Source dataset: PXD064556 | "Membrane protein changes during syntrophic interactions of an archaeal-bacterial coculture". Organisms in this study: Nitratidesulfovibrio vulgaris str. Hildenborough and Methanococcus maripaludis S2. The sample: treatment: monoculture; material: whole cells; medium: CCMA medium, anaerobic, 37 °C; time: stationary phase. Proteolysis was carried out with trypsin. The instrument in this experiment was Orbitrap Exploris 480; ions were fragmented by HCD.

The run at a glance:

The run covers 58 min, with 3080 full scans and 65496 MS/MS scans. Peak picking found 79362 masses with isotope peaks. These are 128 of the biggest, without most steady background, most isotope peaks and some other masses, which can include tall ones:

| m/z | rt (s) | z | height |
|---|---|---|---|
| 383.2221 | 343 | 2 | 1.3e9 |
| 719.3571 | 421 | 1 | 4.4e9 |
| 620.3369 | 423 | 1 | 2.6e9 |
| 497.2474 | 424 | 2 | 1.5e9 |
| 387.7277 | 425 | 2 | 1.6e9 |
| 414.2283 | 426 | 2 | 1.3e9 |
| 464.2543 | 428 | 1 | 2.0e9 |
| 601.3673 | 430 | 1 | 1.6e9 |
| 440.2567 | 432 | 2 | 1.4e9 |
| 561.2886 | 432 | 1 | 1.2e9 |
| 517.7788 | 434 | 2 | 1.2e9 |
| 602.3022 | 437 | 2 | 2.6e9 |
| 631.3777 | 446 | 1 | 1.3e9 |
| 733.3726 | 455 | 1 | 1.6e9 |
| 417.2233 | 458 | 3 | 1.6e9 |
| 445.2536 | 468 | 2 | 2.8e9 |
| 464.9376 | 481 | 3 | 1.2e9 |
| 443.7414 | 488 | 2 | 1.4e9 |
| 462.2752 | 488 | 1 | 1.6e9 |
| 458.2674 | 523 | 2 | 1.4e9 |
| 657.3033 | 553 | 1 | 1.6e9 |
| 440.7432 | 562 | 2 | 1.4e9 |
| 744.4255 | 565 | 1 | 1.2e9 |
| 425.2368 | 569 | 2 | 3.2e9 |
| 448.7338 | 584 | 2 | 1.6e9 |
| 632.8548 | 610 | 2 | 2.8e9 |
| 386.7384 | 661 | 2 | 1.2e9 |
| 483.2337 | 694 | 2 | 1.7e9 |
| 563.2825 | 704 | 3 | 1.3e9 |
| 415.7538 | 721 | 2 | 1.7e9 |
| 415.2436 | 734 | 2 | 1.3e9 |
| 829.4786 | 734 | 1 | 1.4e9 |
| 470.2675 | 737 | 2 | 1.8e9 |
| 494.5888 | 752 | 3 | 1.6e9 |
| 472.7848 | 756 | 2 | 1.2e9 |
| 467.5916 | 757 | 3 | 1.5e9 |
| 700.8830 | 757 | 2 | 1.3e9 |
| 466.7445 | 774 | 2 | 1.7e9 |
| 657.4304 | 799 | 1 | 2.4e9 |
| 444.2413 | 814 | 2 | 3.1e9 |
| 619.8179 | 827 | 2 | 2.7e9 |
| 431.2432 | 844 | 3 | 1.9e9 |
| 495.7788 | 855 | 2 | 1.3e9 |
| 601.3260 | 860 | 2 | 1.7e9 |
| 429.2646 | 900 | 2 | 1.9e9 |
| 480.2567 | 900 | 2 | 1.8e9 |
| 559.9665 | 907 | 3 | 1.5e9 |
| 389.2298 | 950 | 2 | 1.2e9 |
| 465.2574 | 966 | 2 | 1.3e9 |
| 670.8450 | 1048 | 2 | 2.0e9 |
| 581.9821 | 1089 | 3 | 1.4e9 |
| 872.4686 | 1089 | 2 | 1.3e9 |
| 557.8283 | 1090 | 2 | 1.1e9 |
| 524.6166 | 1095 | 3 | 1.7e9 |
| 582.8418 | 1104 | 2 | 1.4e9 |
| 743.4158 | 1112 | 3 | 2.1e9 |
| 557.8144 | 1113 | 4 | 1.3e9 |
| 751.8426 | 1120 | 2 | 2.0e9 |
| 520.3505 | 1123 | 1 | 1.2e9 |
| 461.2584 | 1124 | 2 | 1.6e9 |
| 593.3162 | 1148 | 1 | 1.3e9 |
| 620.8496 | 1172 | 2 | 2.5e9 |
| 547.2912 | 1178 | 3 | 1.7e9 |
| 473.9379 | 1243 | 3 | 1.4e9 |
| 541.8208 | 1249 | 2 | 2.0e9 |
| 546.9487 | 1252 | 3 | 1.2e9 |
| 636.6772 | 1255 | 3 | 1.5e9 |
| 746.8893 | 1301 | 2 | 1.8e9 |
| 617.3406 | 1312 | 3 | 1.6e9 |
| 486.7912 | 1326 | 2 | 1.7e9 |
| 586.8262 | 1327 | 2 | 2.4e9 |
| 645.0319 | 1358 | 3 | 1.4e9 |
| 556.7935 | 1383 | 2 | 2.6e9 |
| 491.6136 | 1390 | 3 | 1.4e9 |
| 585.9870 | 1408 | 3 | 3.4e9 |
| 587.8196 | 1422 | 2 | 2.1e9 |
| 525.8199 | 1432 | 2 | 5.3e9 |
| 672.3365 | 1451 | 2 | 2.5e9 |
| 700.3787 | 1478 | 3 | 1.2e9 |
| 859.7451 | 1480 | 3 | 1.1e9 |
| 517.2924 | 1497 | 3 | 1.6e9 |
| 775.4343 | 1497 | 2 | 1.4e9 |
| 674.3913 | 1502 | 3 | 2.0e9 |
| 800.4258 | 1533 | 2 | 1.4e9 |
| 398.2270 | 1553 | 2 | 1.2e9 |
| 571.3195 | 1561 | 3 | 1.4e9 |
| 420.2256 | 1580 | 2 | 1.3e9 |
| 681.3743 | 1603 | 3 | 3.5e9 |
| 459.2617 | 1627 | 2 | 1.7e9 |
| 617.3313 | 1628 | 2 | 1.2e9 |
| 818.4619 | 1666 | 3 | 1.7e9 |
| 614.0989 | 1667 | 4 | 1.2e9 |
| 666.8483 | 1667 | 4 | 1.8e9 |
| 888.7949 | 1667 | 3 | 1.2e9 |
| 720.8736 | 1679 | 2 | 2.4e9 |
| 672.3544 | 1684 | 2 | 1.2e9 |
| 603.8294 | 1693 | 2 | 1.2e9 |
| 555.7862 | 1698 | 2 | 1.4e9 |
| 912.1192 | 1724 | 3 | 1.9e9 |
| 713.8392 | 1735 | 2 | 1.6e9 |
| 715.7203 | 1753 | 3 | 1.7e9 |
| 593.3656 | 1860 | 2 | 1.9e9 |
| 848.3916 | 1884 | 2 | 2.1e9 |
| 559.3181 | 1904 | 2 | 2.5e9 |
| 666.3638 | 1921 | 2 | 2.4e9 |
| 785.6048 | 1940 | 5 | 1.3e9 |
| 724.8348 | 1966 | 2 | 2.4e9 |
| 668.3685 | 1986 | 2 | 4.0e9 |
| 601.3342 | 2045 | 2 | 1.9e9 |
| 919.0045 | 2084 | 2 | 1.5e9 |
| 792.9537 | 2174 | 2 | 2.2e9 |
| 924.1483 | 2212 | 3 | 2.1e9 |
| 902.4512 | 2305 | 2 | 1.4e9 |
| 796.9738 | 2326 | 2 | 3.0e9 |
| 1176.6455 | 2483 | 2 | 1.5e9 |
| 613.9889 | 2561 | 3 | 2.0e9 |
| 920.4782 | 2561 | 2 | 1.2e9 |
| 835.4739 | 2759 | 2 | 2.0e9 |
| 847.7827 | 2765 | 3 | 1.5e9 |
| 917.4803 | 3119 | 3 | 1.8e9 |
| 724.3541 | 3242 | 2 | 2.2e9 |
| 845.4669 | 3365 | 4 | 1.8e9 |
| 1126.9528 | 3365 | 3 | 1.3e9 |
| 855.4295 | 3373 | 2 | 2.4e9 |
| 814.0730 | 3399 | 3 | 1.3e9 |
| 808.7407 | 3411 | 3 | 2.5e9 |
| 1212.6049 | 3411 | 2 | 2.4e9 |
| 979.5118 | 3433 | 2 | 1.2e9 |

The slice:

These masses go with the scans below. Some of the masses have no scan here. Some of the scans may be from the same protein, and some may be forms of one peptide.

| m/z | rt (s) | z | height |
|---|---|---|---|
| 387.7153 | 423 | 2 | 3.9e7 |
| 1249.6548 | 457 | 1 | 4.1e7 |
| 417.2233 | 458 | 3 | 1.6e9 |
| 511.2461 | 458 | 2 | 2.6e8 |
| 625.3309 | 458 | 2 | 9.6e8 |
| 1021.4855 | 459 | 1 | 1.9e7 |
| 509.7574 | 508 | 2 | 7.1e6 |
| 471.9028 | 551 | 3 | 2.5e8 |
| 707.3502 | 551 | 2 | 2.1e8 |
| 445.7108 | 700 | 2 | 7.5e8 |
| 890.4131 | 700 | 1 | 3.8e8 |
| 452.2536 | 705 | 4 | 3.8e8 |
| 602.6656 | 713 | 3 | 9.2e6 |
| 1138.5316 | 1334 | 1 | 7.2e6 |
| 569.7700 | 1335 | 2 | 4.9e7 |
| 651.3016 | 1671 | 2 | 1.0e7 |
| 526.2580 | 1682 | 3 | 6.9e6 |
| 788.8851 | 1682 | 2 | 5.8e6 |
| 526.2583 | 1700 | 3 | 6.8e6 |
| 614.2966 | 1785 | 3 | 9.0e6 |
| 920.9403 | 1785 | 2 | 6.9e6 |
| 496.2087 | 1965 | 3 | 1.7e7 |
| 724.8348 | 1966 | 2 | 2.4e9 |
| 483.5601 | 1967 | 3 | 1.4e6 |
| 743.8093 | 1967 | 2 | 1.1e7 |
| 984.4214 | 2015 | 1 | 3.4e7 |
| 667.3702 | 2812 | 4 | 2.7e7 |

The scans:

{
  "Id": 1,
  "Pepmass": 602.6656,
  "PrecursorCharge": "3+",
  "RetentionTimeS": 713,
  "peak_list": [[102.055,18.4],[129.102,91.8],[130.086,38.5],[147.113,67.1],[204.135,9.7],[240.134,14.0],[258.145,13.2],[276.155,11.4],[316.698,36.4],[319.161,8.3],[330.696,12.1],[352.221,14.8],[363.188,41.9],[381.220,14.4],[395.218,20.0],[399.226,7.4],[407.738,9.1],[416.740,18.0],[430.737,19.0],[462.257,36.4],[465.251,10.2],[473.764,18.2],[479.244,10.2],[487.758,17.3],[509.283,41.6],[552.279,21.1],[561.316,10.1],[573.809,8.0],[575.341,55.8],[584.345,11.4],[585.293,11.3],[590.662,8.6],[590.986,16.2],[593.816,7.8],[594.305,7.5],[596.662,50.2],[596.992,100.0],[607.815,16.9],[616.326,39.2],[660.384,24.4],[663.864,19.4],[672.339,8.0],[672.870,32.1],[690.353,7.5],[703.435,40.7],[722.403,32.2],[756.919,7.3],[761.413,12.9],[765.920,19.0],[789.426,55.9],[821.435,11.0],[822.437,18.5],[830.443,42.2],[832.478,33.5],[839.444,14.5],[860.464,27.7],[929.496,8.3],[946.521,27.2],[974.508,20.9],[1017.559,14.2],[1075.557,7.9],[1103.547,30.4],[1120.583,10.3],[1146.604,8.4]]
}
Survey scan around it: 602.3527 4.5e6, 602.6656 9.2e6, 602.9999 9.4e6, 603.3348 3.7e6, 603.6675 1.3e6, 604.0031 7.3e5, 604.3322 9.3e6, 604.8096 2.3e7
What each peak is:
  147.113 y1
  276.155 y2
  363.188 y3
  462.257 y4
  575.341 y5
  703.435 y6
  352.221 y6^2+
  832.478 y7
  416.740 y7^2+
  946.521 y8
  473.764 y8^2+
  1017.559 y9
  509.283 y9^2+
  1146.604 y10
  573.809 y10^2+
  839.444 y14^2+
  561.316 b4
  660.384 b5
  330.696 b5^2+
  789.426 b6
  395.218 b6^2+
  860.464 b7
  430.737 b7^2+
  974.508 b8
  487.758 b8^2+
  1103.547 b9
  552.279 b9^2+
  616.326 b10^2+
  672.870 b11^2+
  722.403 b12^2+
  765.920 b13^2+
  830.443 b14^2+
  129.102 y1-18
  130.086 y1-17
  258.145 y2-18
  407.738 y7-18^2+
  929.496 y8-17
  465.251 y8-17^2+
  479.244 b8-17^2+
  607.815 b10-17^2+
  663.864 b11-18^2+
  756.919 b13-18^2+
  821.435 b14-18^2+
  1075.557 a9
  596.662 precursor-18^3+
  596.992 precursor-17^3+
  102.055 imm E
Call: KREFVEANEKIVSEK (99%)

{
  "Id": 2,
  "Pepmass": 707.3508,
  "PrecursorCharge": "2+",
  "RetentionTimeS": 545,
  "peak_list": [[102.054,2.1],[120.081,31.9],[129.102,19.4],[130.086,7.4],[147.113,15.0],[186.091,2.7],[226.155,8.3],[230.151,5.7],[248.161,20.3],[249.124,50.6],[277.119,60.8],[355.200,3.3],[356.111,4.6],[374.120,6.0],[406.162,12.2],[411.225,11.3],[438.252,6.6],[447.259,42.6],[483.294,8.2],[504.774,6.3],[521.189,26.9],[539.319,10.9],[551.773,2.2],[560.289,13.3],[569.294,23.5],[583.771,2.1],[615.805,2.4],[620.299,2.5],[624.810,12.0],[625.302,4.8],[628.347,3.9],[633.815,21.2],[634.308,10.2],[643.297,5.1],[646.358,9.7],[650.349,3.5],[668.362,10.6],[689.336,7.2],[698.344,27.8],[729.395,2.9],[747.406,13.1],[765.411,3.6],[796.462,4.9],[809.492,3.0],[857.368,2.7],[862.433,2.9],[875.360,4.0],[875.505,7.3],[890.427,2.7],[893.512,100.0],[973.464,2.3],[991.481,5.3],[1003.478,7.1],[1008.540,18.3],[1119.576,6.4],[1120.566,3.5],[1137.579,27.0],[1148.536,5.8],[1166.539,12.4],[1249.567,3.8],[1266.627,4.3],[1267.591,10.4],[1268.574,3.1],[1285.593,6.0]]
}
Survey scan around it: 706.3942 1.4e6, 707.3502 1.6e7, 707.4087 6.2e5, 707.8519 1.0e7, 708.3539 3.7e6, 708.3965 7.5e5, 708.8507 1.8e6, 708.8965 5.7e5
What each peak is:
  147.113 y1
  248.161 y2
  411.225 y3
  539.319 y4
  668.362 y5
  796.462 y6
  893.512 y7
  447.259 y7^2+
  1008.540 y8
  504.774 y8^2+
  1137.579 y9
  569.294 y9^2+
  1266.627 y10
  633.815 y10^2+
  277.119 b2
  406.162 b3
  521.189 b4
  1003.478 b8
  1166.539 b9
  583.771 b9^2+
  1267.591 b10
  129.102 y1-18
  130.086 y1-17
  230.151 y2-18
  650.349 y5-18
  875.505 y7-18
  438.252 y7-18^2+
  1119.576 y9-18
  560.289 y9-18^2+
  624.810 y10-18^2+
  857.368 b7-18
  1148.536 b9-18
  1249.567 b10-18
  249.124 a2
  698.344 precursor-18^2+
  226.155 int(PK)
  355.200 int(PKE)
  356.111 int(EED-18)
  374.120 int(EED)
  483.294 int(PKEK)
  646.358 int(PKEKY)
  747.406 int(PKEKYT)
  102.054 imm E
  120.081 imm F
Call: FEEDPKEKYTK (99%)

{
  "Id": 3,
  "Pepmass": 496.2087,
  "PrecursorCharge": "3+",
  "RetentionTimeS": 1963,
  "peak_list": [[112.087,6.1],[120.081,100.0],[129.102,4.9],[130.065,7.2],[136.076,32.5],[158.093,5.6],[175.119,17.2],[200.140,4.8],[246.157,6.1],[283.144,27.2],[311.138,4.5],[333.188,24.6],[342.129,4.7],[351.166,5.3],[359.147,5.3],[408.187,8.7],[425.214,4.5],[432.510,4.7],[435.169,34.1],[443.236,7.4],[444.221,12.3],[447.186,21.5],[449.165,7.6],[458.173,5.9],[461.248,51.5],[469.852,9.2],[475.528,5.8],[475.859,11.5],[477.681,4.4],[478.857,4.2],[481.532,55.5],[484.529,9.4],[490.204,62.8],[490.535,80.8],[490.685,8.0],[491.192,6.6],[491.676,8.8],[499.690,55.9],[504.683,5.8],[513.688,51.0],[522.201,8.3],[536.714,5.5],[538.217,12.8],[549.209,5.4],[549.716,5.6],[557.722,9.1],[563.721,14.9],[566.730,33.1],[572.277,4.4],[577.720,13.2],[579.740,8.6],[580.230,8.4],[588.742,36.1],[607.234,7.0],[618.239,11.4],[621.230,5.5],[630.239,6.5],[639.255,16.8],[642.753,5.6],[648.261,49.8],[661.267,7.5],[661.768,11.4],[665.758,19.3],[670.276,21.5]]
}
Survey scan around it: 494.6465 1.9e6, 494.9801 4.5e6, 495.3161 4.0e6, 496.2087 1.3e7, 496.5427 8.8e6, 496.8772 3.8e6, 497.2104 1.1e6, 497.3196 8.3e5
What each peak is:
  175.119 y1
  246.157 y2
  333.188 y3
  461.248 y4
  538.217 y9^2+
  359.147 y9^3+
  588.742 y10^2+
  670.276 y11^2+
  447.186 y11^3+
  311.138 b2
  158.093 y1-17
  443.236 y4-18
  444.221 y4-17
  579.740 y10-18^2+
  580.230 y10-17^2+
  661.267 y11-18^2+
  283.144 a2
  490.204 precursor-18^3+
  490.535 precursor-17^3+
  112.087 imm R-17
  120.081 imm F
  136.076 imm Y
  661.768 y11-18^2+ isotope
Call: FYTFGGWEQSAR + a calcium ion in place of two protons (+37.947 Da) (site open) (90%)

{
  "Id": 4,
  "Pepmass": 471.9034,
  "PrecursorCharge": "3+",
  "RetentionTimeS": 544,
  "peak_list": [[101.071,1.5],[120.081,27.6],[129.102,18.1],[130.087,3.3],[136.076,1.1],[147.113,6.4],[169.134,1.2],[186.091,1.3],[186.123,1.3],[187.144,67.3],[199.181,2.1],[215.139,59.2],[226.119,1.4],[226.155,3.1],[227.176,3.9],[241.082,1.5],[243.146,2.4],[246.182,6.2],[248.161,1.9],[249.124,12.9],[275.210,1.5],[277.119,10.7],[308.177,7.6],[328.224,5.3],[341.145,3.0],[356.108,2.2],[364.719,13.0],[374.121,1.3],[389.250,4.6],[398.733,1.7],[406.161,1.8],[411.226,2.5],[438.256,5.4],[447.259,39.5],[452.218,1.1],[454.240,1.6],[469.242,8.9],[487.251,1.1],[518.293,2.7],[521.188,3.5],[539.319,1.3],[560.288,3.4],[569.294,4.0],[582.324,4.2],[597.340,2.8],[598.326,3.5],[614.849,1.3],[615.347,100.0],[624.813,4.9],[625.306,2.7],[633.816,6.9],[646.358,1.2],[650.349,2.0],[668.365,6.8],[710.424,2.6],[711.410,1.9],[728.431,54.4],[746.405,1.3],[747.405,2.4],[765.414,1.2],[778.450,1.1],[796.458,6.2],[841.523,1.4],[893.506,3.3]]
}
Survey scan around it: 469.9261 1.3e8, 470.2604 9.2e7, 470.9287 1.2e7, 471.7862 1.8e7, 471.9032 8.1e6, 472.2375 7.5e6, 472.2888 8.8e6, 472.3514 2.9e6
Same neutral mass as scan 2, at another charge and at about the same time. Shared peaks include that scan's y3, y4, y5, y6, y7, y7^2+, y9^2+ and y10^2+.
What each peak is:
  147.113 y1
  248.161 y2
  411.226 y3
  539.319 y4
  668.365 y5
  796.458 y6
  398.733 y6^2+
  893.506 y7
  447.259 y7^2+
  569.294 y9^2+
  633.816 y10^2+
  277.119 b2
  406.161 b3
  521.188 b4
  129.102 y1-18
  130.087 y1-17
  650.349 y5-18
  778.450 y6-18
  438.256 y7-18^2+
  560.288 y9-18^2+
  624.813 y10-18^2+
  625.306 y10-17^2+
  249.124 a2
  356.108 int(EED-18)
  374.121 int(EED)
  646.358 int(PKEKY)
  747.405 int(PKEKYT)
  120.081 imm F
  136.076 imm Y
Call: FEEDPKEKYTK (99%)
Likely co-fragmented peptide: TIIPENKK, 2+, precursor 471.79. Ions: b2 215.139, y2 275.210, b3 328.224, y3 389.250, y4 518.293, y5 615.347, y6 728.431

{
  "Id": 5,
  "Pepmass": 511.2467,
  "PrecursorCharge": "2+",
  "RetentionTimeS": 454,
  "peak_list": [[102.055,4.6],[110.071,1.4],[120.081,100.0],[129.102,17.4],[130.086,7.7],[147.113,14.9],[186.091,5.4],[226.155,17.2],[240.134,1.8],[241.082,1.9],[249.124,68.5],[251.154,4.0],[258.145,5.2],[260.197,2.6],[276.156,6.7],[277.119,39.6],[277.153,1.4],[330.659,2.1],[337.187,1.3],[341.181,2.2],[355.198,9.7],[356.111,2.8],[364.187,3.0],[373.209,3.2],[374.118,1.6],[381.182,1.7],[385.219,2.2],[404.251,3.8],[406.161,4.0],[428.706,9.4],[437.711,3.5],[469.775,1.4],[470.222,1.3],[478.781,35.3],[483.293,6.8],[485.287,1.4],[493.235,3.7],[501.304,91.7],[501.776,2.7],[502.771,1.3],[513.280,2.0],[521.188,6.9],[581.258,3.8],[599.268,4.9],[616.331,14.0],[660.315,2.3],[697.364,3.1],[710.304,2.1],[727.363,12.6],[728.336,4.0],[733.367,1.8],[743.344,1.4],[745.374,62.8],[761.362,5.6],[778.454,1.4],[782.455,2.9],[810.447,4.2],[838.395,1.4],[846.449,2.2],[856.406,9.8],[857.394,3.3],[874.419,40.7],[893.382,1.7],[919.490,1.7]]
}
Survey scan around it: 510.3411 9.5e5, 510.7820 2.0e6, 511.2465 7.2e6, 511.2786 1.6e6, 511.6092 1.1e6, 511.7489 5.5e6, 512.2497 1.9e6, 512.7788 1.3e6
Compared with scan 2, the neutral mass is about 392.21 Da lighter. Shared peaks include scan 2's b2, b3, b4 and y1. Shifted by that mass, divided by the ion's charge: scan 2's y5 to 276.156 (y2 here), y6 to 404.251 (y3 here), y7 to 501.304 (y4 here), y7^2+ to 251.154 (y4^2+ here), y8 to 616.331 (y5 here).
What each peak is:
  147.113 y1
  276.156 y2
  404.251 y3
  501.304 y4
  251.154 y4^2+
  616.331 y5
  745.374 y6
  874.419 y7
  437.711 y7^2+
  277.119 b2
  406.161 b3
  521.188 b4
  129.102 y1-18
  130.086 y1-17
  258.145 y2-18
  483.293 y4-18
  727.363 y6-18
  364.187 y6-18^2+
  856.406 y7-18
  857.394 y7-17
  428.706 y7-18^2+
  249.124 a2
  226.155 int(PK)
  337.187 int(PKE-18)
  341.181 int(DPK)
  355.198 int(PKE)
  356.111 int(EED-18)
  374.118 int(EED)
  470.222 int(EDPK)
  102.055 imm E
  120.081 imm F
Call: FEEDPKEK (99%)

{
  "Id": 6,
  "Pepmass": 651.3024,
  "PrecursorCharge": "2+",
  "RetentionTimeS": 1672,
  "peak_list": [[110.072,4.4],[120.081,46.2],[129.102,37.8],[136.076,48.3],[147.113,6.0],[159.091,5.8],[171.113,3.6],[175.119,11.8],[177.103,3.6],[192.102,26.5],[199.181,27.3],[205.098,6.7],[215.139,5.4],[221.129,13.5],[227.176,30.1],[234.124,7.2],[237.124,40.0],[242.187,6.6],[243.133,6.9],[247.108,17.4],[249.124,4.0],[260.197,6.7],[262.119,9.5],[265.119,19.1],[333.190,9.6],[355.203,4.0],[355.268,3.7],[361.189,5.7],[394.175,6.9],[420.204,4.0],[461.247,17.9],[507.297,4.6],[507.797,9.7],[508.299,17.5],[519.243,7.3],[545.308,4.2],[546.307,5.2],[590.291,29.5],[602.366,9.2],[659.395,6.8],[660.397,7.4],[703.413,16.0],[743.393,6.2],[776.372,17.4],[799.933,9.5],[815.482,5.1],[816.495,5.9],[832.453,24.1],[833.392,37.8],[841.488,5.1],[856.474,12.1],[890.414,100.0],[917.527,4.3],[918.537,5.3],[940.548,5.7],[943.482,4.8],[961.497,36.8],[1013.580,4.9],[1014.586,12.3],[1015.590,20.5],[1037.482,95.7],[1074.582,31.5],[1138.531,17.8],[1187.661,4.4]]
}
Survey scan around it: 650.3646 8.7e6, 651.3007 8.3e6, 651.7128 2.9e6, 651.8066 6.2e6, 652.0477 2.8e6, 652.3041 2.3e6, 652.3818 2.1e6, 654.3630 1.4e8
Against scan 3, this peptide measures about 185.01 Da lighter. Shared peaks include that scan's y1, y3 and y4.
What each peak is:
  175.119 y1
  333.190 y3
  461.247 y4
  590.291 y5
  776.372 y6
  833.392 y7
  890.414 y8
  1037.482 y9
  519.243 y9^2+
  1138.531 y10
  265.119 b2
  247.108 b2-18
  394.175 b3-18
  237.124 a2
  177.103 int(FG-28)
  205.098 int(FG)
  221.129 int(TF-28)
  249.124 int(TF)
  262.119 int(FGG)
  120.081 imm F
  136.076 imm Y
  159.091 imm W
Call: YTFGGWEQSAR (99%)

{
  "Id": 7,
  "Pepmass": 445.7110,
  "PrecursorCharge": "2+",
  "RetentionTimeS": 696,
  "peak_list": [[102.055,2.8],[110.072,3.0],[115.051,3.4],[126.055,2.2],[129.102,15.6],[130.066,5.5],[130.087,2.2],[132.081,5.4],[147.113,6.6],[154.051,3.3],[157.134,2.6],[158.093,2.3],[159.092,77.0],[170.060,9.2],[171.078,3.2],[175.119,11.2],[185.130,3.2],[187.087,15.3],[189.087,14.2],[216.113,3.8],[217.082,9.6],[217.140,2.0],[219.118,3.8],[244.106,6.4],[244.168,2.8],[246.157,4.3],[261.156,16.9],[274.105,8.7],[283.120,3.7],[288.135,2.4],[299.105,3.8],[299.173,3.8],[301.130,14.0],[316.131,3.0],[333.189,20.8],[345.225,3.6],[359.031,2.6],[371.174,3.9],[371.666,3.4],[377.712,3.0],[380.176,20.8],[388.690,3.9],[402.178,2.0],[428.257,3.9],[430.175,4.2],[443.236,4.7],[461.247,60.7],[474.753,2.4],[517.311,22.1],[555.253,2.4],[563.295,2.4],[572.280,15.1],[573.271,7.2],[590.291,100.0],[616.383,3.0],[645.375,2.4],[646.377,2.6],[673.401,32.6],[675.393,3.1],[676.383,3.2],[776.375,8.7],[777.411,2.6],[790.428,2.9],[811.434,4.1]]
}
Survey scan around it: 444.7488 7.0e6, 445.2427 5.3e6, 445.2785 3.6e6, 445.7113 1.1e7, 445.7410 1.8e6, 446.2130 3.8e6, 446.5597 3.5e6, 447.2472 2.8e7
Against scan 6, this peptide measures about 411.18 Da lighter. The peaks in common include that scan's y1, y3, y4, y5 and y6.
What each peak is:
  175.119 y1
  246.157 y2
  333.189 y3
  461.247 y4
  590.291 y5
  776.375 y6
  388.690 y6^2+
  115.051 b2
  301.130 b3
  430.175 b4
  158.093 y1-17
  443.236 y4-18
  572.280 y5-18
  573.271 y5-17
  380.176 y6-17^2+
  283.120 b3-18
  402.178 a4
  288.135 int(WE-28)
  316.131 int(WE)
  102.055 imm E
  159.092 imm W
Call: GGWEQSAR (99%)

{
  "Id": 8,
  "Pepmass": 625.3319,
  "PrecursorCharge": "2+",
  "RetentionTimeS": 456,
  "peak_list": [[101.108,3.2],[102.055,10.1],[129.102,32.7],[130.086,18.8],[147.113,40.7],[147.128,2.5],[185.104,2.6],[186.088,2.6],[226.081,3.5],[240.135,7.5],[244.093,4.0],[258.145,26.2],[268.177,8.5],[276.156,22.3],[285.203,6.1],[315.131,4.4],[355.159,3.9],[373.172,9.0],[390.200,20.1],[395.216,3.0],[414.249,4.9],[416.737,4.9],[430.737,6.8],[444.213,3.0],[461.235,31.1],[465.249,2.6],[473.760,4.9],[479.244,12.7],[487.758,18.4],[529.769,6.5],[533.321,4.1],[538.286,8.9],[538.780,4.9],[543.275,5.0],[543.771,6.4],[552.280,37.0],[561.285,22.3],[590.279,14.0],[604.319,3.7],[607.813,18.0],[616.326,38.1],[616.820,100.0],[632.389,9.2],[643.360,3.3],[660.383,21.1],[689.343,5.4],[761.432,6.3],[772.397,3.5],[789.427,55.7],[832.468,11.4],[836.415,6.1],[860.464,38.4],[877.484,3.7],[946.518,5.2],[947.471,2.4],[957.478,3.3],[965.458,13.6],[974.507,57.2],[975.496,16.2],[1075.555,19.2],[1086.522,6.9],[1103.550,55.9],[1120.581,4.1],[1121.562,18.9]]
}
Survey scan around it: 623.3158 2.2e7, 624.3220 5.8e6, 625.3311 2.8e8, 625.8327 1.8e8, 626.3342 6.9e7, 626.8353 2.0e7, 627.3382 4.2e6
Compared with scan 1, the neutral mass is about 556.33 Da lighter. Recurring here: scan 1's b7, b7^2+, b8, b8^2+, b9, b9^2+, y1 and y2. Shifted by that mass, divided by the ion's charge: scan 1's y8 to 390.200 (y3 here), y9 to 461.235 (y4 here), y10 to 590.279 (y5 here), y14^2+ to 561.285 (y9^2+ here).
What each peak is:
  147.113 y1
  276.156 y2
  390.200 y3
  461.235 y4
  590.279 y5
  689.343 y6
  836.415 y7
  965.458 y8
  1121.562 y9
  561.285 y9^2+
  285.203 b2
  414.249 b3
  660.383 b5
  789.427 b6
  395.216 b6^2+
  860.464 b7
  430.737 b7^2+
  974.507 b8
  487.758 b8^2+
  1103.550 b9
  552.280 b9^2+
  129.102 y1-18
  130.086 y1-17
  258.145 y2-18
  373.172 y3-17
  444.213 y4-17
  268.177 b2-17
  643.360 b5-17
  772.397 b6-17
  957.478 b8-17
  479.244 b8-17^2+
  1086.522 b9-17
  543.275 b9-18^2+
  543.771 b9-17^2+
  101.108 a1
  632.389 a5
  761.432 a6
  832.468 a7
  946.518 a8
  1075.555 a9
  616.326 precursor-18^2+
  616.820 precursor-17^2+
  186.088 int(AN)
  226.081 int(NE-18)
  244.093 int(NE)
  315.131 int(EAN)
  102.055 imm E
Call: KREFVEANEK (99%)

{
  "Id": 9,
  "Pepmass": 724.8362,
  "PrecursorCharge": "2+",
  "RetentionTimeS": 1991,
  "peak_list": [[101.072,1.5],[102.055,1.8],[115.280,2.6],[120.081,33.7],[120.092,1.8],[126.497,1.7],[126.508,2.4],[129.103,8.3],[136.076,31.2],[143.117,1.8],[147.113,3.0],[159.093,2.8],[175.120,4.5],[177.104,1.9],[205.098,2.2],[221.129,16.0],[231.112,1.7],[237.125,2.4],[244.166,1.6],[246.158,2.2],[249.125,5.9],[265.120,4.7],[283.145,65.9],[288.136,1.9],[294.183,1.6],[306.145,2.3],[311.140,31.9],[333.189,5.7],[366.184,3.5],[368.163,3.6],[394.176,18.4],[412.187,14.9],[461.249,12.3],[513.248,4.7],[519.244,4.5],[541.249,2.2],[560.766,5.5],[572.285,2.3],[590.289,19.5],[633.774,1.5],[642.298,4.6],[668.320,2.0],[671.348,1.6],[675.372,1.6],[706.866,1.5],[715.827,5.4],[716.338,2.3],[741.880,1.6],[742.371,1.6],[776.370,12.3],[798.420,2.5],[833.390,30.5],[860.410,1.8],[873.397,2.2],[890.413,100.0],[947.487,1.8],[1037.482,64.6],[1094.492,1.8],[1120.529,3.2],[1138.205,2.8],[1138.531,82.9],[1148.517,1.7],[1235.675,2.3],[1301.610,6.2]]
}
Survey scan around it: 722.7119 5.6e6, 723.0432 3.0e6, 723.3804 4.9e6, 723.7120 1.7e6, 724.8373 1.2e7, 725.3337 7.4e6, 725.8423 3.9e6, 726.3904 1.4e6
Against scan 3, the neutral mass is about 37.95 Da lighter. The peaks in common include that scan's b2, y1, y2, y3 and y4. Shifted by that mass, divided by the ion's charge: that scan's y9^2+ to 519.244.
What each peak is:
  175.120 y1
  246.158 y2
  333.189 y3
  461.249 y4
  590.289 y5
  776.370 y6
  833.390 y7
  890.413 y8
  1037.482 y9
  519.244 y9^2+
  1138.531 y10
  311.140 b2
  412.187 b3
  572.285 y5-18
  873.397 y8-17
  1120.529 y10-18
  560.766 y10-18^2+
  642.298 y11-18^2+
  394.176 b3-18
  541.249 b4-18
  283.145 a2
  715.827 precursor-18^2+
  177.104 int(FG-28)
  205.098 int(FG)
  221.129 int(TF-28)
  231.112 int(TF-18)
  237.125 int(YT-28)
  249.125 int(TF)
  265.120 int(YT)
  288.136 int(TFG-18)
  306.145 int(TFG)
  101.072 imm Q
  102.055 imm E
  120.081 imm F
  136.076 imm Y
  159.093 imm W
Call: FYTFGGWEQSAR (99%)

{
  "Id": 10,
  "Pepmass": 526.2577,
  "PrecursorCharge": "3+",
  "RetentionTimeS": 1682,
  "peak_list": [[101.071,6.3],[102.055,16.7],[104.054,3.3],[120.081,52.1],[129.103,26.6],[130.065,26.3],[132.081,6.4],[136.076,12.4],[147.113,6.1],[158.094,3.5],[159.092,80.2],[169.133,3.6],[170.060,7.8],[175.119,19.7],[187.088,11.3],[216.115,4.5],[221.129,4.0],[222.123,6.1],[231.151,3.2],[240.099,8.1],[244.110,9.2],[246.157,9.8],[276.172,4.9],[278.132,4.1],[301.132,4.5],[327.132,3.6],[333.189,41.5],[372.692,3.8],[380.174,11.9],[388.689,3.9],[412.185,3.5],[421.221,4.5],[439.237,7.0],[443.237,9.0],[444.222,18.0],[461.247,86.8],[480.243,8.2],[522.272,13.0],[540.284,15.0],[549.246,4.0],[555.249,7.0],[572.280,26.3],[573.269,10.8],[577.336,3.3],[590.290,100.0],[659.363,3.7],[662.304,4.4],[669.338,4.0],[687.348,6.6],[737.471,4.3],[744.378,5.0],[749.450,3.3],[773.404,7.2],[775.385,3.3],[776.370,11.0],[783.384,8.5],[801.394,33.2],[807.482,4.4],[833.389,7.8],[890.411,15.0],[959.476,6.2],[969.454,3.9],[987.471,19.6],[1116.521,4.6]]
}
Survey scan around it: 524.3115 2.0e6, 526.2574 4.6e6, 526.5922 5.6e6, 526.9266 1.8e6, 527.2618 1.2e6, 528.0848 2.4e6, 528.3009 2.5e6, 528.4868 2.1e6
Against scan 9, this peptide measures about 128.09 Da heavier. Recurring here: scan 9's y1, y2, y3, y4, y5, y6, y7 and y8. Shifted by that mass: that scan's b2 to 439.237 (b3 here), b3 to 540.284 (b4 here).
What each peak is:
  175.119 y1
  246.157 y2
  333.189 y3
  461.247 y4
  590.290 y5
  776.370 y6
  388.689 y6^2+
  833.389 y7
  890.411 y8
  276.172 b2
  439.237 b3
  540.284 b4
  687.348 b5
  744.378 b6
  372.692 b6^2+
  801.394 b7
  987.471 b8
  1116.521 b9
  158.094 y1-17
  443.237 y4-18
  444.222 y4-17
  222.123 y4-18^2+
  572.280 y5-18
  573.269 y5-17
  380.174 y6-17^2+
  421.221 b3-18
  522.272 b4-18
  669.338 b5-18
  783.384 b7-18
  969.454 b8-18
  773.404 a7
  959.476 a8
  216.115 int(GW-28)
  244.110 int(GW)
  301.132 int(GGW)
  412.185 int(FYT)
  101.071 imm Q
  102.055 imm E
  120.081 imm F
  136.076 imm Y
  159.092 imm W
Call: KFYTFGGWEQSAR (99%)

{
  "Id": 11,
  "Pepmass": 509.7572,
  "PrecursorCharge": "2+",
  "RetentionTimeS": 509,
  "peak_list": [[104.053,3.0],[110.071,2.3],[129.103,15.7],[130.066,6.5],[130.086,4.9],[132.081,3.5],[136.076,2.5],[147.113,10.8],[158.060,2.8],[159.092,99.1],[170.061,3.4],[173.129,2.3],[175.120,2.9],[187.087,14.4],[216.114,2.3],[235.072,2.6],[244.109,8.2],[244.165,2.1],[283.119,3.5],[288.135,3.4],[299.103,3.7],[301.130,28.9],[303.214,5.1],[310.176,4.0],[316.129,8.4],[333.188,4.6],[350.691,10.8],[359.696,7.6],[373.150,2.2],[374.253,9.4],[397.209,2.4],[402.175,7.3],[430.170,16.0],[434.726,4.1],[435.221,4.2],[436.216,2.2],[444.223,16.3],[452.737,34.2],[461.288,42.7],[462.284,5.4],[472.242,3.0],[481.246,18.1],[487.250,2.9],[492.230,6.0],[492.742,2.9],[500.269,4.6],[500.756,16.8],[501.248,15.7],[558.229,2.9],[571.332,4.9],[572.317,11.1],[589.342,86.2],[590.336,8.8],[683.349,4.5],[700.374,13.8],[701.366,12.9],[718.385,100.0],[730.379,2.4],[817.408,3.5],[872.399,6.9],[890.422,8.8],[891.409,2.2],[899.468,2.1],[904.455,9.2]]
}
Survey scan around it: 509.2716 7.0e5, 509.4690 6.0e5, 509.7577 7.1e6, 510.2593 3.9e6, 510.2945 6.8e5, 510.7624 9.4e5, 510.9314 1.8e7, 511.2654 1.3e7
Compared with scan 7, the neutral mass is about 128.09 Da heavier. The peaks in common include scan 7's b3 and b4. Shifted by that mass: scan 7's y1 to 303.214 (y2 here), y2 to 374.253 (y3 here), y3 to 461.288 (y4 here), y4 to 589.342 (y5 here), y5 to 718.385 (y6 here).
What each peak is:
  147.113 y1
  303.214 y2
  374.253 y3
  461.288 y4
  589.342 y5
  718.385 y6
  359.696 y6^2+
  452.737 y7^2+
  481.246 y8^2+
  301.130 b3
  430.170 b4
  558.229 b5
  872.399 b8
  129.103 y1-18
  130.086 y1-17
  571.332 y5-18
  572.317 y5-17
  700.374 y6-18
  701.366 y6-17
  350.691 y6-18^2+
  444.223 y7-17^2+
  472.242 y8-18^2+
  283.119 b3-18
  402.175 a4
  500.756 precursor-18^2+
  501.248 precursor-17^2+
  216.114 int(GW-28)
  244.109 int(GW)
  288.135 int(WE-28)
  316.129 int(WE)
  373.150 int(GWE)
  159.092 imm W
Call: GGWEQSARK (99%)

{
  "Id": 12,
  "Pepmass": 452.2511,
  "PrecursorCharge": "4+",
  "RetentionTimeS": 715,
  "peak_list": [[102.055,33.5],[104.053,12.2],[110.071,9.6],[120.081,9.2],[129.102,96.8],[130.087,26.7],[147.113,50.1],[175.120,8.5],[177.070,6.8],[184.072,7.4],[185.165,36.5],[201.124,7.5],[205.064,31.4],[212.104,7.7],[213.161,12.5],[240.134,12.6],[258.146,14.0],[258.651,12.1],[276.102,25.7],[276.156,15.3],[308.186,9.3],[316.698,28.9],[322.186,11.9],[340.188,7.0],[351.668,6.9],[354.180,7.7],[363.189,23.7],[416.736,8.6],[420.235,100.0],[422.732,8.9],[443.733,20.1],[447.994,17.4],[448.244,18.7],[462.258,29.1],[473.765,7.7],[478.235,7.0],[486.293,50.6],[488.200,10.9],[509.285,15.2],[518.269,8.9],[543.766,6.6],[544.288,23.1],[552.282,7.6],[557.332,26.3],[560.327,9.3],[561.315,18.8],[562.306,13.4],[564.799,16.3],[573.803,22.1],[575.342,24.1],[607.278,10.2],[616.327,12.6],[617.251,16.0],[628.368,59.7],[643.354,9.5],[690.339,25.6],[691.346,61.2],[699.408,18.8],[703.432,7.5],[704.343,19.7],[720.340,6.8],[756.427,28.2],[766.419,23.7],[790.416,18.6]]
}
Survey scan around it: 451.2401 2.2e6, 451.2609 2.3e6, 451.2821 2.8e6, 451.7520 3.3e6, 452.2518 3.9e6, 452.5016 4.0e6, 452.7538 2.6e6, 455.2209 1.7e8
The same neutral mass as scan 1, at another charge and at about the same time. The peaks in common include scan 1's y2, y3, y4, y5, y6, y8^2+, y9^2+ and y10^2+.
What each peak is:
  147.113 y1
  276.156 y2
  363.189 y3
  462.258 y4
  575.342 y5
  703.432 y6
  473.765 y8^2+
  509.285 y9^2+
  573.803 y10^2+
  561.315 b4
  552.282 b9^2+
  616.327 b10^2+
  129.102 y1-18
  130.087 y1-17
  258.146 y2-18
  557.332 y5-18
  564.799 y10-18^2+
  544.288 b4-17
  643.354 b5-17
  322.186 b5-17^2+
  543.766 b9-17^2+
  447.994 precursor-17^4+
  102.055 imm E
  120.081 imm F
  448.244 precursor-17^4+ isotope
Call: KREFVEANEKIVSEK (99%)

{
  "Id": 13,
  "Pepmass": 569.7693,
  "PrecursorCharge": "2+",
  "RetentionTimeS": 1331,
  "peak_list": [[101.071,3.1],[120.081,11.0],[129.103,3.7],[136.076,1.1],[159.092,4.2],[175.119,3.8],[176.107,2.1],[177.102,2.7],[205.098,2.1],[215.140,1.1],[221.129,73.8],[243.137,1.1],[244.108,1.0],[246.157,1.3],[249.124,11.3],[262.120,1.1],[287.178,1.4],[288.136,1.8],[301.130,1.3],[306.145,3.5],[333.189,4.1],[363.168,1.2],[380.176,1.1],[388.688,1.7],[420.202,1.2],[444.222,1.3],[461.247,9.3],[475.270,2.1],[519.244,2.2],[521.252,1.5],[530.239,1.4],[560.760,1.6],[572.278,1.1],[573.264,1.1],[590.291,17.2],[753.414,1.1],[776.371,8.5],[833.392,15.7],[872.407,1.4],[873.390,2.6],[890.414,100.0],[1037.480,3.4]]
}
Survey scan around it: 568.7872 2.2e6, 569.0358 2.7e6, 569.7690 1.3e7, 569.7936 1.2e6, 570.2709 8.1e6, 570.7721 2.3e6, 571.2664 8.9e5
Compared with scan 6, this peptide measures about 163.07 Da lighter. Recurring here: scan 6's y3, y4, y5, y6, y7, y8, y9 and y9^2+.
What each peak is:
  175.119 y1
  246.157 y2
  333.189 y3
  461.247 y4
  590.291 y5
  776.371 y6
  388.688 y6^2+
  833.392 y7
  890.414 y8
  1037.480 y9
  519.244 y9^2+
  249.124 b2
  306.145 b3
  363.168 b4
  444.222 y4-17
  572.278 y5-18
  573.264 y5-17
  380.176 y6-17^2+
  872.407 y8-18
  873.390 y8-17
  288.136 b3-18
  221.129 a2
  560.760 precursor-18^2+
  177.102 int(FG-28)
  205.098 int(FG)
  244.108 int(GW)
  262.120 int(FGG)
  301.130 int(GGW)
  101.071 imm Q
  120.081 imm F
  159.092 imm W
Call: TFGGWEQSAR (99%)

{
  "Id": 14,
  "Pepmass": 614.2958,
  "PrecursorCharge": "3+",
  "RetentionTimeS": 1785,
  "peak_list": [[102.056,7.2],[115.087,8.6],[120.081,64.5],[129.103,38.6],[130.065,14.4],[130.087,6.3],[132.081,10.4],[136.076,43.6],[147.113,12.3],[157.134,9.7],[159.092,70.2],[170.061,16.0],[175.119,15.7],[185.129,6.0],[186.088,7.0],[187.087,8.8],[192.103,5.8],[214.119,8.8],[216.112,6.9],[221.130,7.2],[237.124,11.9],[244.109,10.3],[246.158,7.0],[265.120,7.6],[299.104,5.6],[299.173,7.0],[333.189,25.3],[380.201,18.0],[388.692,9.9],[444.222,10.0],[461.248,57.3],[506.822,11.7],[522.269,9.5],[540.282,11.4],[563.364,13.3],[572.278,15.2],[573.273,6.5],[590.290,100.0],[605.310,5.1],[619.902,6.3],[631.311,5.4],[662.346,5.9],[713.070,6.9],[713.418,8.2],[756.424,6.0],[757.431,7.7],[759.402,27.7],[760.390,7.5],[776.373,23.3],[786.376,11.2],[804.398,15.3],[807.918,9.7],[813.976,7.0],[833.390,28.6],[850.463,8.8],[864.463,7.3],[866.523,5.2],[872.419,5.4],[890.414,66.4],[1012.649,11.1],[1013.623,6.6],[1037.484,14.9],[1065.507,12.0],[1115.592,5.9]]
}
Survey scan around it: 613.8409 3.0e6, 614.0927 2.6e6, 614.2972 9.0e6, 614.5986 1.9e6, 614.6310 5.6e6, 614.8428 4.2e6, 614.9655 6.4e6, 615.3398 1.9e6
Compared with scan 10, this peptide measures about 264.11 Da heavier. The peaks in common include scan 10's y2, y3, y4, y5, y6, y6^2+, y7 and y8. Shifted by that mass: scan 10's b2 to 540.282 (b4 here), b4 to 804.398 (b6 here), b7 to 1065.507 (b9 here).
What each peak is:
  175.119 y1
  246.158 y2
  333.189 y3
  461.248 y4
  590.290 y5
  776.373 y6
  388.692 y6^2+
  833.390 y7
  890.414 y8
  1037.484 y9
  265.120 b2
  540.282 b4
  804.398 b6
  1065.507 b9
  444.222 y4-17
  572.278 y5-18
  522.269 b4-18
  786.376 b6-18
  237.124 a2
  216.112 int(GW-28)
  244.109 int(GW)
  102.056 imm E
  120.081 imm F
  136.076 imm Y
  159.092 imm W
Call: YTKFYTFGGWEQSAR (99%)

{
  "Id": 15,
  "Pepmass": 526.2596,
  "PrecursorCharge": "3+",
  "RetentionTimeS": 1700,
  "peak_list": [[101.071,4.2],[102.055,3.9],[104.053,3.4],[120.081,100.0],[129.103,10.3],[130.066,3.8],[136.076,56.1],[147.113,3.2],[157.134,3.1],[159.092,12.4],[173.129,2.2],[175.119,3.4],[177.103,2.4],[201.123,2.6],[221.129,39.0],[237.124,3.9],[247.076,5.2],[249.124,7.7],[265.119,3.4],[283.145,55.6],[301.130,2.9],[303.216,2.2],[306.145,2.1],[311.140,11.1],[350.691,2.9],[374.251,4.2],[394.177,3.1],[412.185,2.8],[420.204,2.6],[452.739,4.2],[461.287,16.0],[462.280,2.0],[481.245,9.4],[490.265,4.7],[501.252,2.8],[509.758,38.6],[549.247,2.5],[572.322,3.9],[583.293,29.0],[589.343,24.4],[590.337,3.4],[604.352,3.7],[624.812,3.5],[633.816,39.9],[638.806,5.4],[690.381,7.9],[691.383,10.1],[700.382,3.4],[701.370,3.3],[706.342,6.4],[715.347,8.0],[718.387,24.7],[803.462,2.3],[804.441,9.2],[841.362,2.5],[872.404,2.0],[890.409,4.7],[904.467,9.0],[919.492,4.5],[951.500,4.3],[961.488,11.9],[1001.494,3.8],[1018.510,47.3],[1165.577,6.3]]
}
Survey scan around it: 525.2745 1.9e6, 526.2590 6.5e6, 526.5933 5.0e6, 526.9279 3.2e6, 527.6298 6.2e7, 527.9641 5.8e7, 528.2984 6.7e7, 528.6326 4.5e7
Relative to scan 9, this peptide measures about 128.10 Da heavier. The peaks in common include that scan's b2 and b3. Shifted by that mass: that scan's y1 to 303.216 (y2 here), y2 to 374.251 (y3 here), y3 to 461.287 (y4 here), y4 to 589.343 (y5 here), y5 to 718.387 (y6 here).
What each peak is:
  147.113 y1
  303.216 y2
  374.251 y3
  461.287 y4
  589.343 y5
  718.387 y6
  904.467 y7
  452.739 y7^2+
  961.488 y8
  481.245 y8^2+
  1018.510 y9
  509.758 y9^2+
  1165.577 y10
  583.293 y10^2+
  633.816 y11^2+
  715.347 y12^2+
  311.140 b2
  412.185 b3
  129.103 y1-18
  572.322 y5-17
  700.382 y6-18
  350.691 y6-18^2+
  624.812 y11-18^2+
  706.342 y12-18^2+
  394.177 b3-18
  841.362 b7-18
  283.145 a2
  221.129 int(TF-28)
  237.124 int(YT-28)
  249.124 int(TF)
  265.119 int(YT)
  301.130 int(GGW)
  306.145 int(TFG)
  101.071 imm Q
  102.055 imm E
  120.081 imm F
  136.076 imm Y
  159.092 imm W
Call: FYTFGGWEQSARK (99%)

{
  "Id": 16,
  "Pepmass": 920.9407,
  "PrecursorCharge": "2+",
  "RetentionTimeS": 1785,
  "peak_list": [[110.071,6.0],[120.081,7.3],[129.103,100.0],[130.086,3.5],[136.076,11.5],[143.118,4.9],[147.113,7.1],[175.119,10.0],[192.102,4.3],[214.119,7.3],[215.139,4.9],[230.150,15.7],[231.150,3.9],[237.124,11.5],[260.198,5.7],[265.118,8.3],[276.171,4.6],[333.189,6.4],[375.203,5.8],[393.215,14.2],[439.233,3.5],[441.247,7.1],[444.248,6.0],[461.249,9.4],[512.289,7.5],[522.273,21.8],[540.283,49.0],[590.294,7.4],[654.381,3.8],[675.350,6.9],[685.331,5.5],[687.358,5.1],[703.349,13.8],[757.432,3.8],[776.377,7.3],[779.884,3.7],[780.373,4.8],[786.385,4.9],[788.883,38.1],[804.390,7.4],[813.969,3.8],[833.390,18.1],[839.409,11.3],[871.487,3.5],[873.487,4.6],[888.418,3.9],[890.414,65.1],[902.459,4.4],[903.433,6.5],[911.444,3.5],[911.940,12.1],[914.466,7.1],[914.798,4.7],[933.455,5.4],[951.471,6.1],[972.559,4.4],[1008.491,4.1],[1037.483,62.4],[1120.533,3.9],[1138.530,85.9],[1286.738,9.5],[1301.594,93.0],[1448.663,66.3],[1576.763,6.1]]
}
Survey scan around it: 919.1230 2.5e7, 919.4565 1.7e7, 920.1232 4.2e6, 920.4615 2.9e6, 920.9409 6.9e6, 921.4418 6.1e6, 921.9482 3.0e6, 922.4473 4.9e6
The same neutral mass as scan 14, at another charge and at about the same time. Recurring here: that scan's y1, y3, y4, y5, y6, y7, y8 and y9.
What each peak is:
  175.119 y1
  333.189 y3
  461.249 y4
  590.294 y5
  776.377 y6
  833.390 y7
  890.414 y8
  1037.483 y9
  1138.530 y10
  1301.594 y11
  1448.663 y12
  1576.763 y13
  788.883 y13^2+
  839.409 y14^2+
  265.118 b2
  393.215 b3
  540.283 b4
  703.349 b5
  804.390 b6
  951.471 b7
  1008.491 b8
  1120.533 y10-18
  779.884 y13-18^2+
  780.373 y13-17^2+
  375.203 b3-18
  522.273 b4-18
  685.331 b5-18
  786.385 b6-18
  933.455 b7-18
  237.124 a2
  512.289 a4
  675.350 a5
  911.940 precursor-18^2+
  230.150 int(TK)
  276.171 int(KF)
  439.233 int(KFY)
  120.081 imm F
  136.076 imm Y
Call: YTKFYTFGGWEQSAR (99%)

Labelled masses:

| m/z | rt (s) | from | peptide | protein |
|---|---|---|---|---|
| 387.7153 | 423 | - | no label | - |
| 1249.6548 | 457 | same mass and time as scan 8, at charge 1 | KREFVEANEK | mcrA |
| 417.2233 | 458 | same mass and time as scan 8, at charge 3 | KREFVEANEK | mcrA |
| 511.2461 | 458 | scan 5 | FEEDPKEK | mcrA |
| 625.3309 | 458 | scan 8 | KREFVEANEK | mcrA |
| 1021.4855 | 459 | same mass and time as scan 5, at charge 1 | FEEDPKEK | mcrA |
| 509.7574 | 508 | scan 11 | GGWEQSARK | mcrA |
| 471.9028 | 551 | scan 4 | FEEDPKEKYTK | mcrA |
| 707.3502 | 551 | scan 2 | FEEDPKEKYTK | mcrA |
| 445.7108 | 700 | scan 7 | GGWEQSAR | mcrA |
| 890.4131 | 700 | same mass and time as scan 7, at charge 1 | GGWEQSAR | mcrA |
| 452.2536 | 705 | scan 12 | KREFVEANEKIVSEK | mcrA |
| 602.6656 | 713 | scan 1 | KREFVEANEKIVSEK | mcrA |
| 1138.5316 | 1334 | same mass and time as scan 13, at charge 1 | TFGGWEQSAR | mcrA |
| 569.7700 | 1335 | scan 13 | TFGGWEQSAR | mcrA |
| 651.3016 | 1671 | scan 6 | YTFGGWEQSAR | mcrA |
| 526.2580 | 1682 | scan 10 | KFYTFGGWEQSAR | mcrA |
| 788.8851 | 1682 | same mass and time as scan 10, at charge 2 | KFYTFGGWEQSAR | mcrA |
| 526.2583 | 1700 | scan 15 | FYTFGGWEQSARK | mcrA |
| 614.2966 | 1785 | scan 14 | YTKFYTFGGWEQSAR | mcrA |
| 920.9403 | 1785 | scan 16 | YTKFYTFGGWEQSAR | mcrA |
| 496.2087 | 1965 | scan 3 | FYTFGGWEQSAR + a calcium ion in place of two protons (+37.947 Da) (site open) | mcrA |
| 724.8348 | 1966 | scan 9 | FYTFGGWEQSAR | mcrA |
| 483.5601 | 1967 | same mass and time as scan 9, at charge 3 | FYTFGGWEQSAR | mcrA |
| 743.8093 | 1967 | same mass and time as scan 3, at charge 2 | FYTFGGWEQSAR with a calcium ion in place of two protons (+37.947 Da); the site is not settled | mcrA |
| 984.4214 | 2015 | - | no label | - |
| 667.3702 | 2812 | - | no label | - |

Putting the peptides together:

- Scans 1, 2, 3, 4, 5, 6, 7, 8, 9, 10, 11, 12, 13, 14, 15 and 16: 12 peptides of Methyl-coenzyme M reductase subunit alpha (mcrA, Q6LWZ5). These scans cover residues 16-53 of its 553 residues.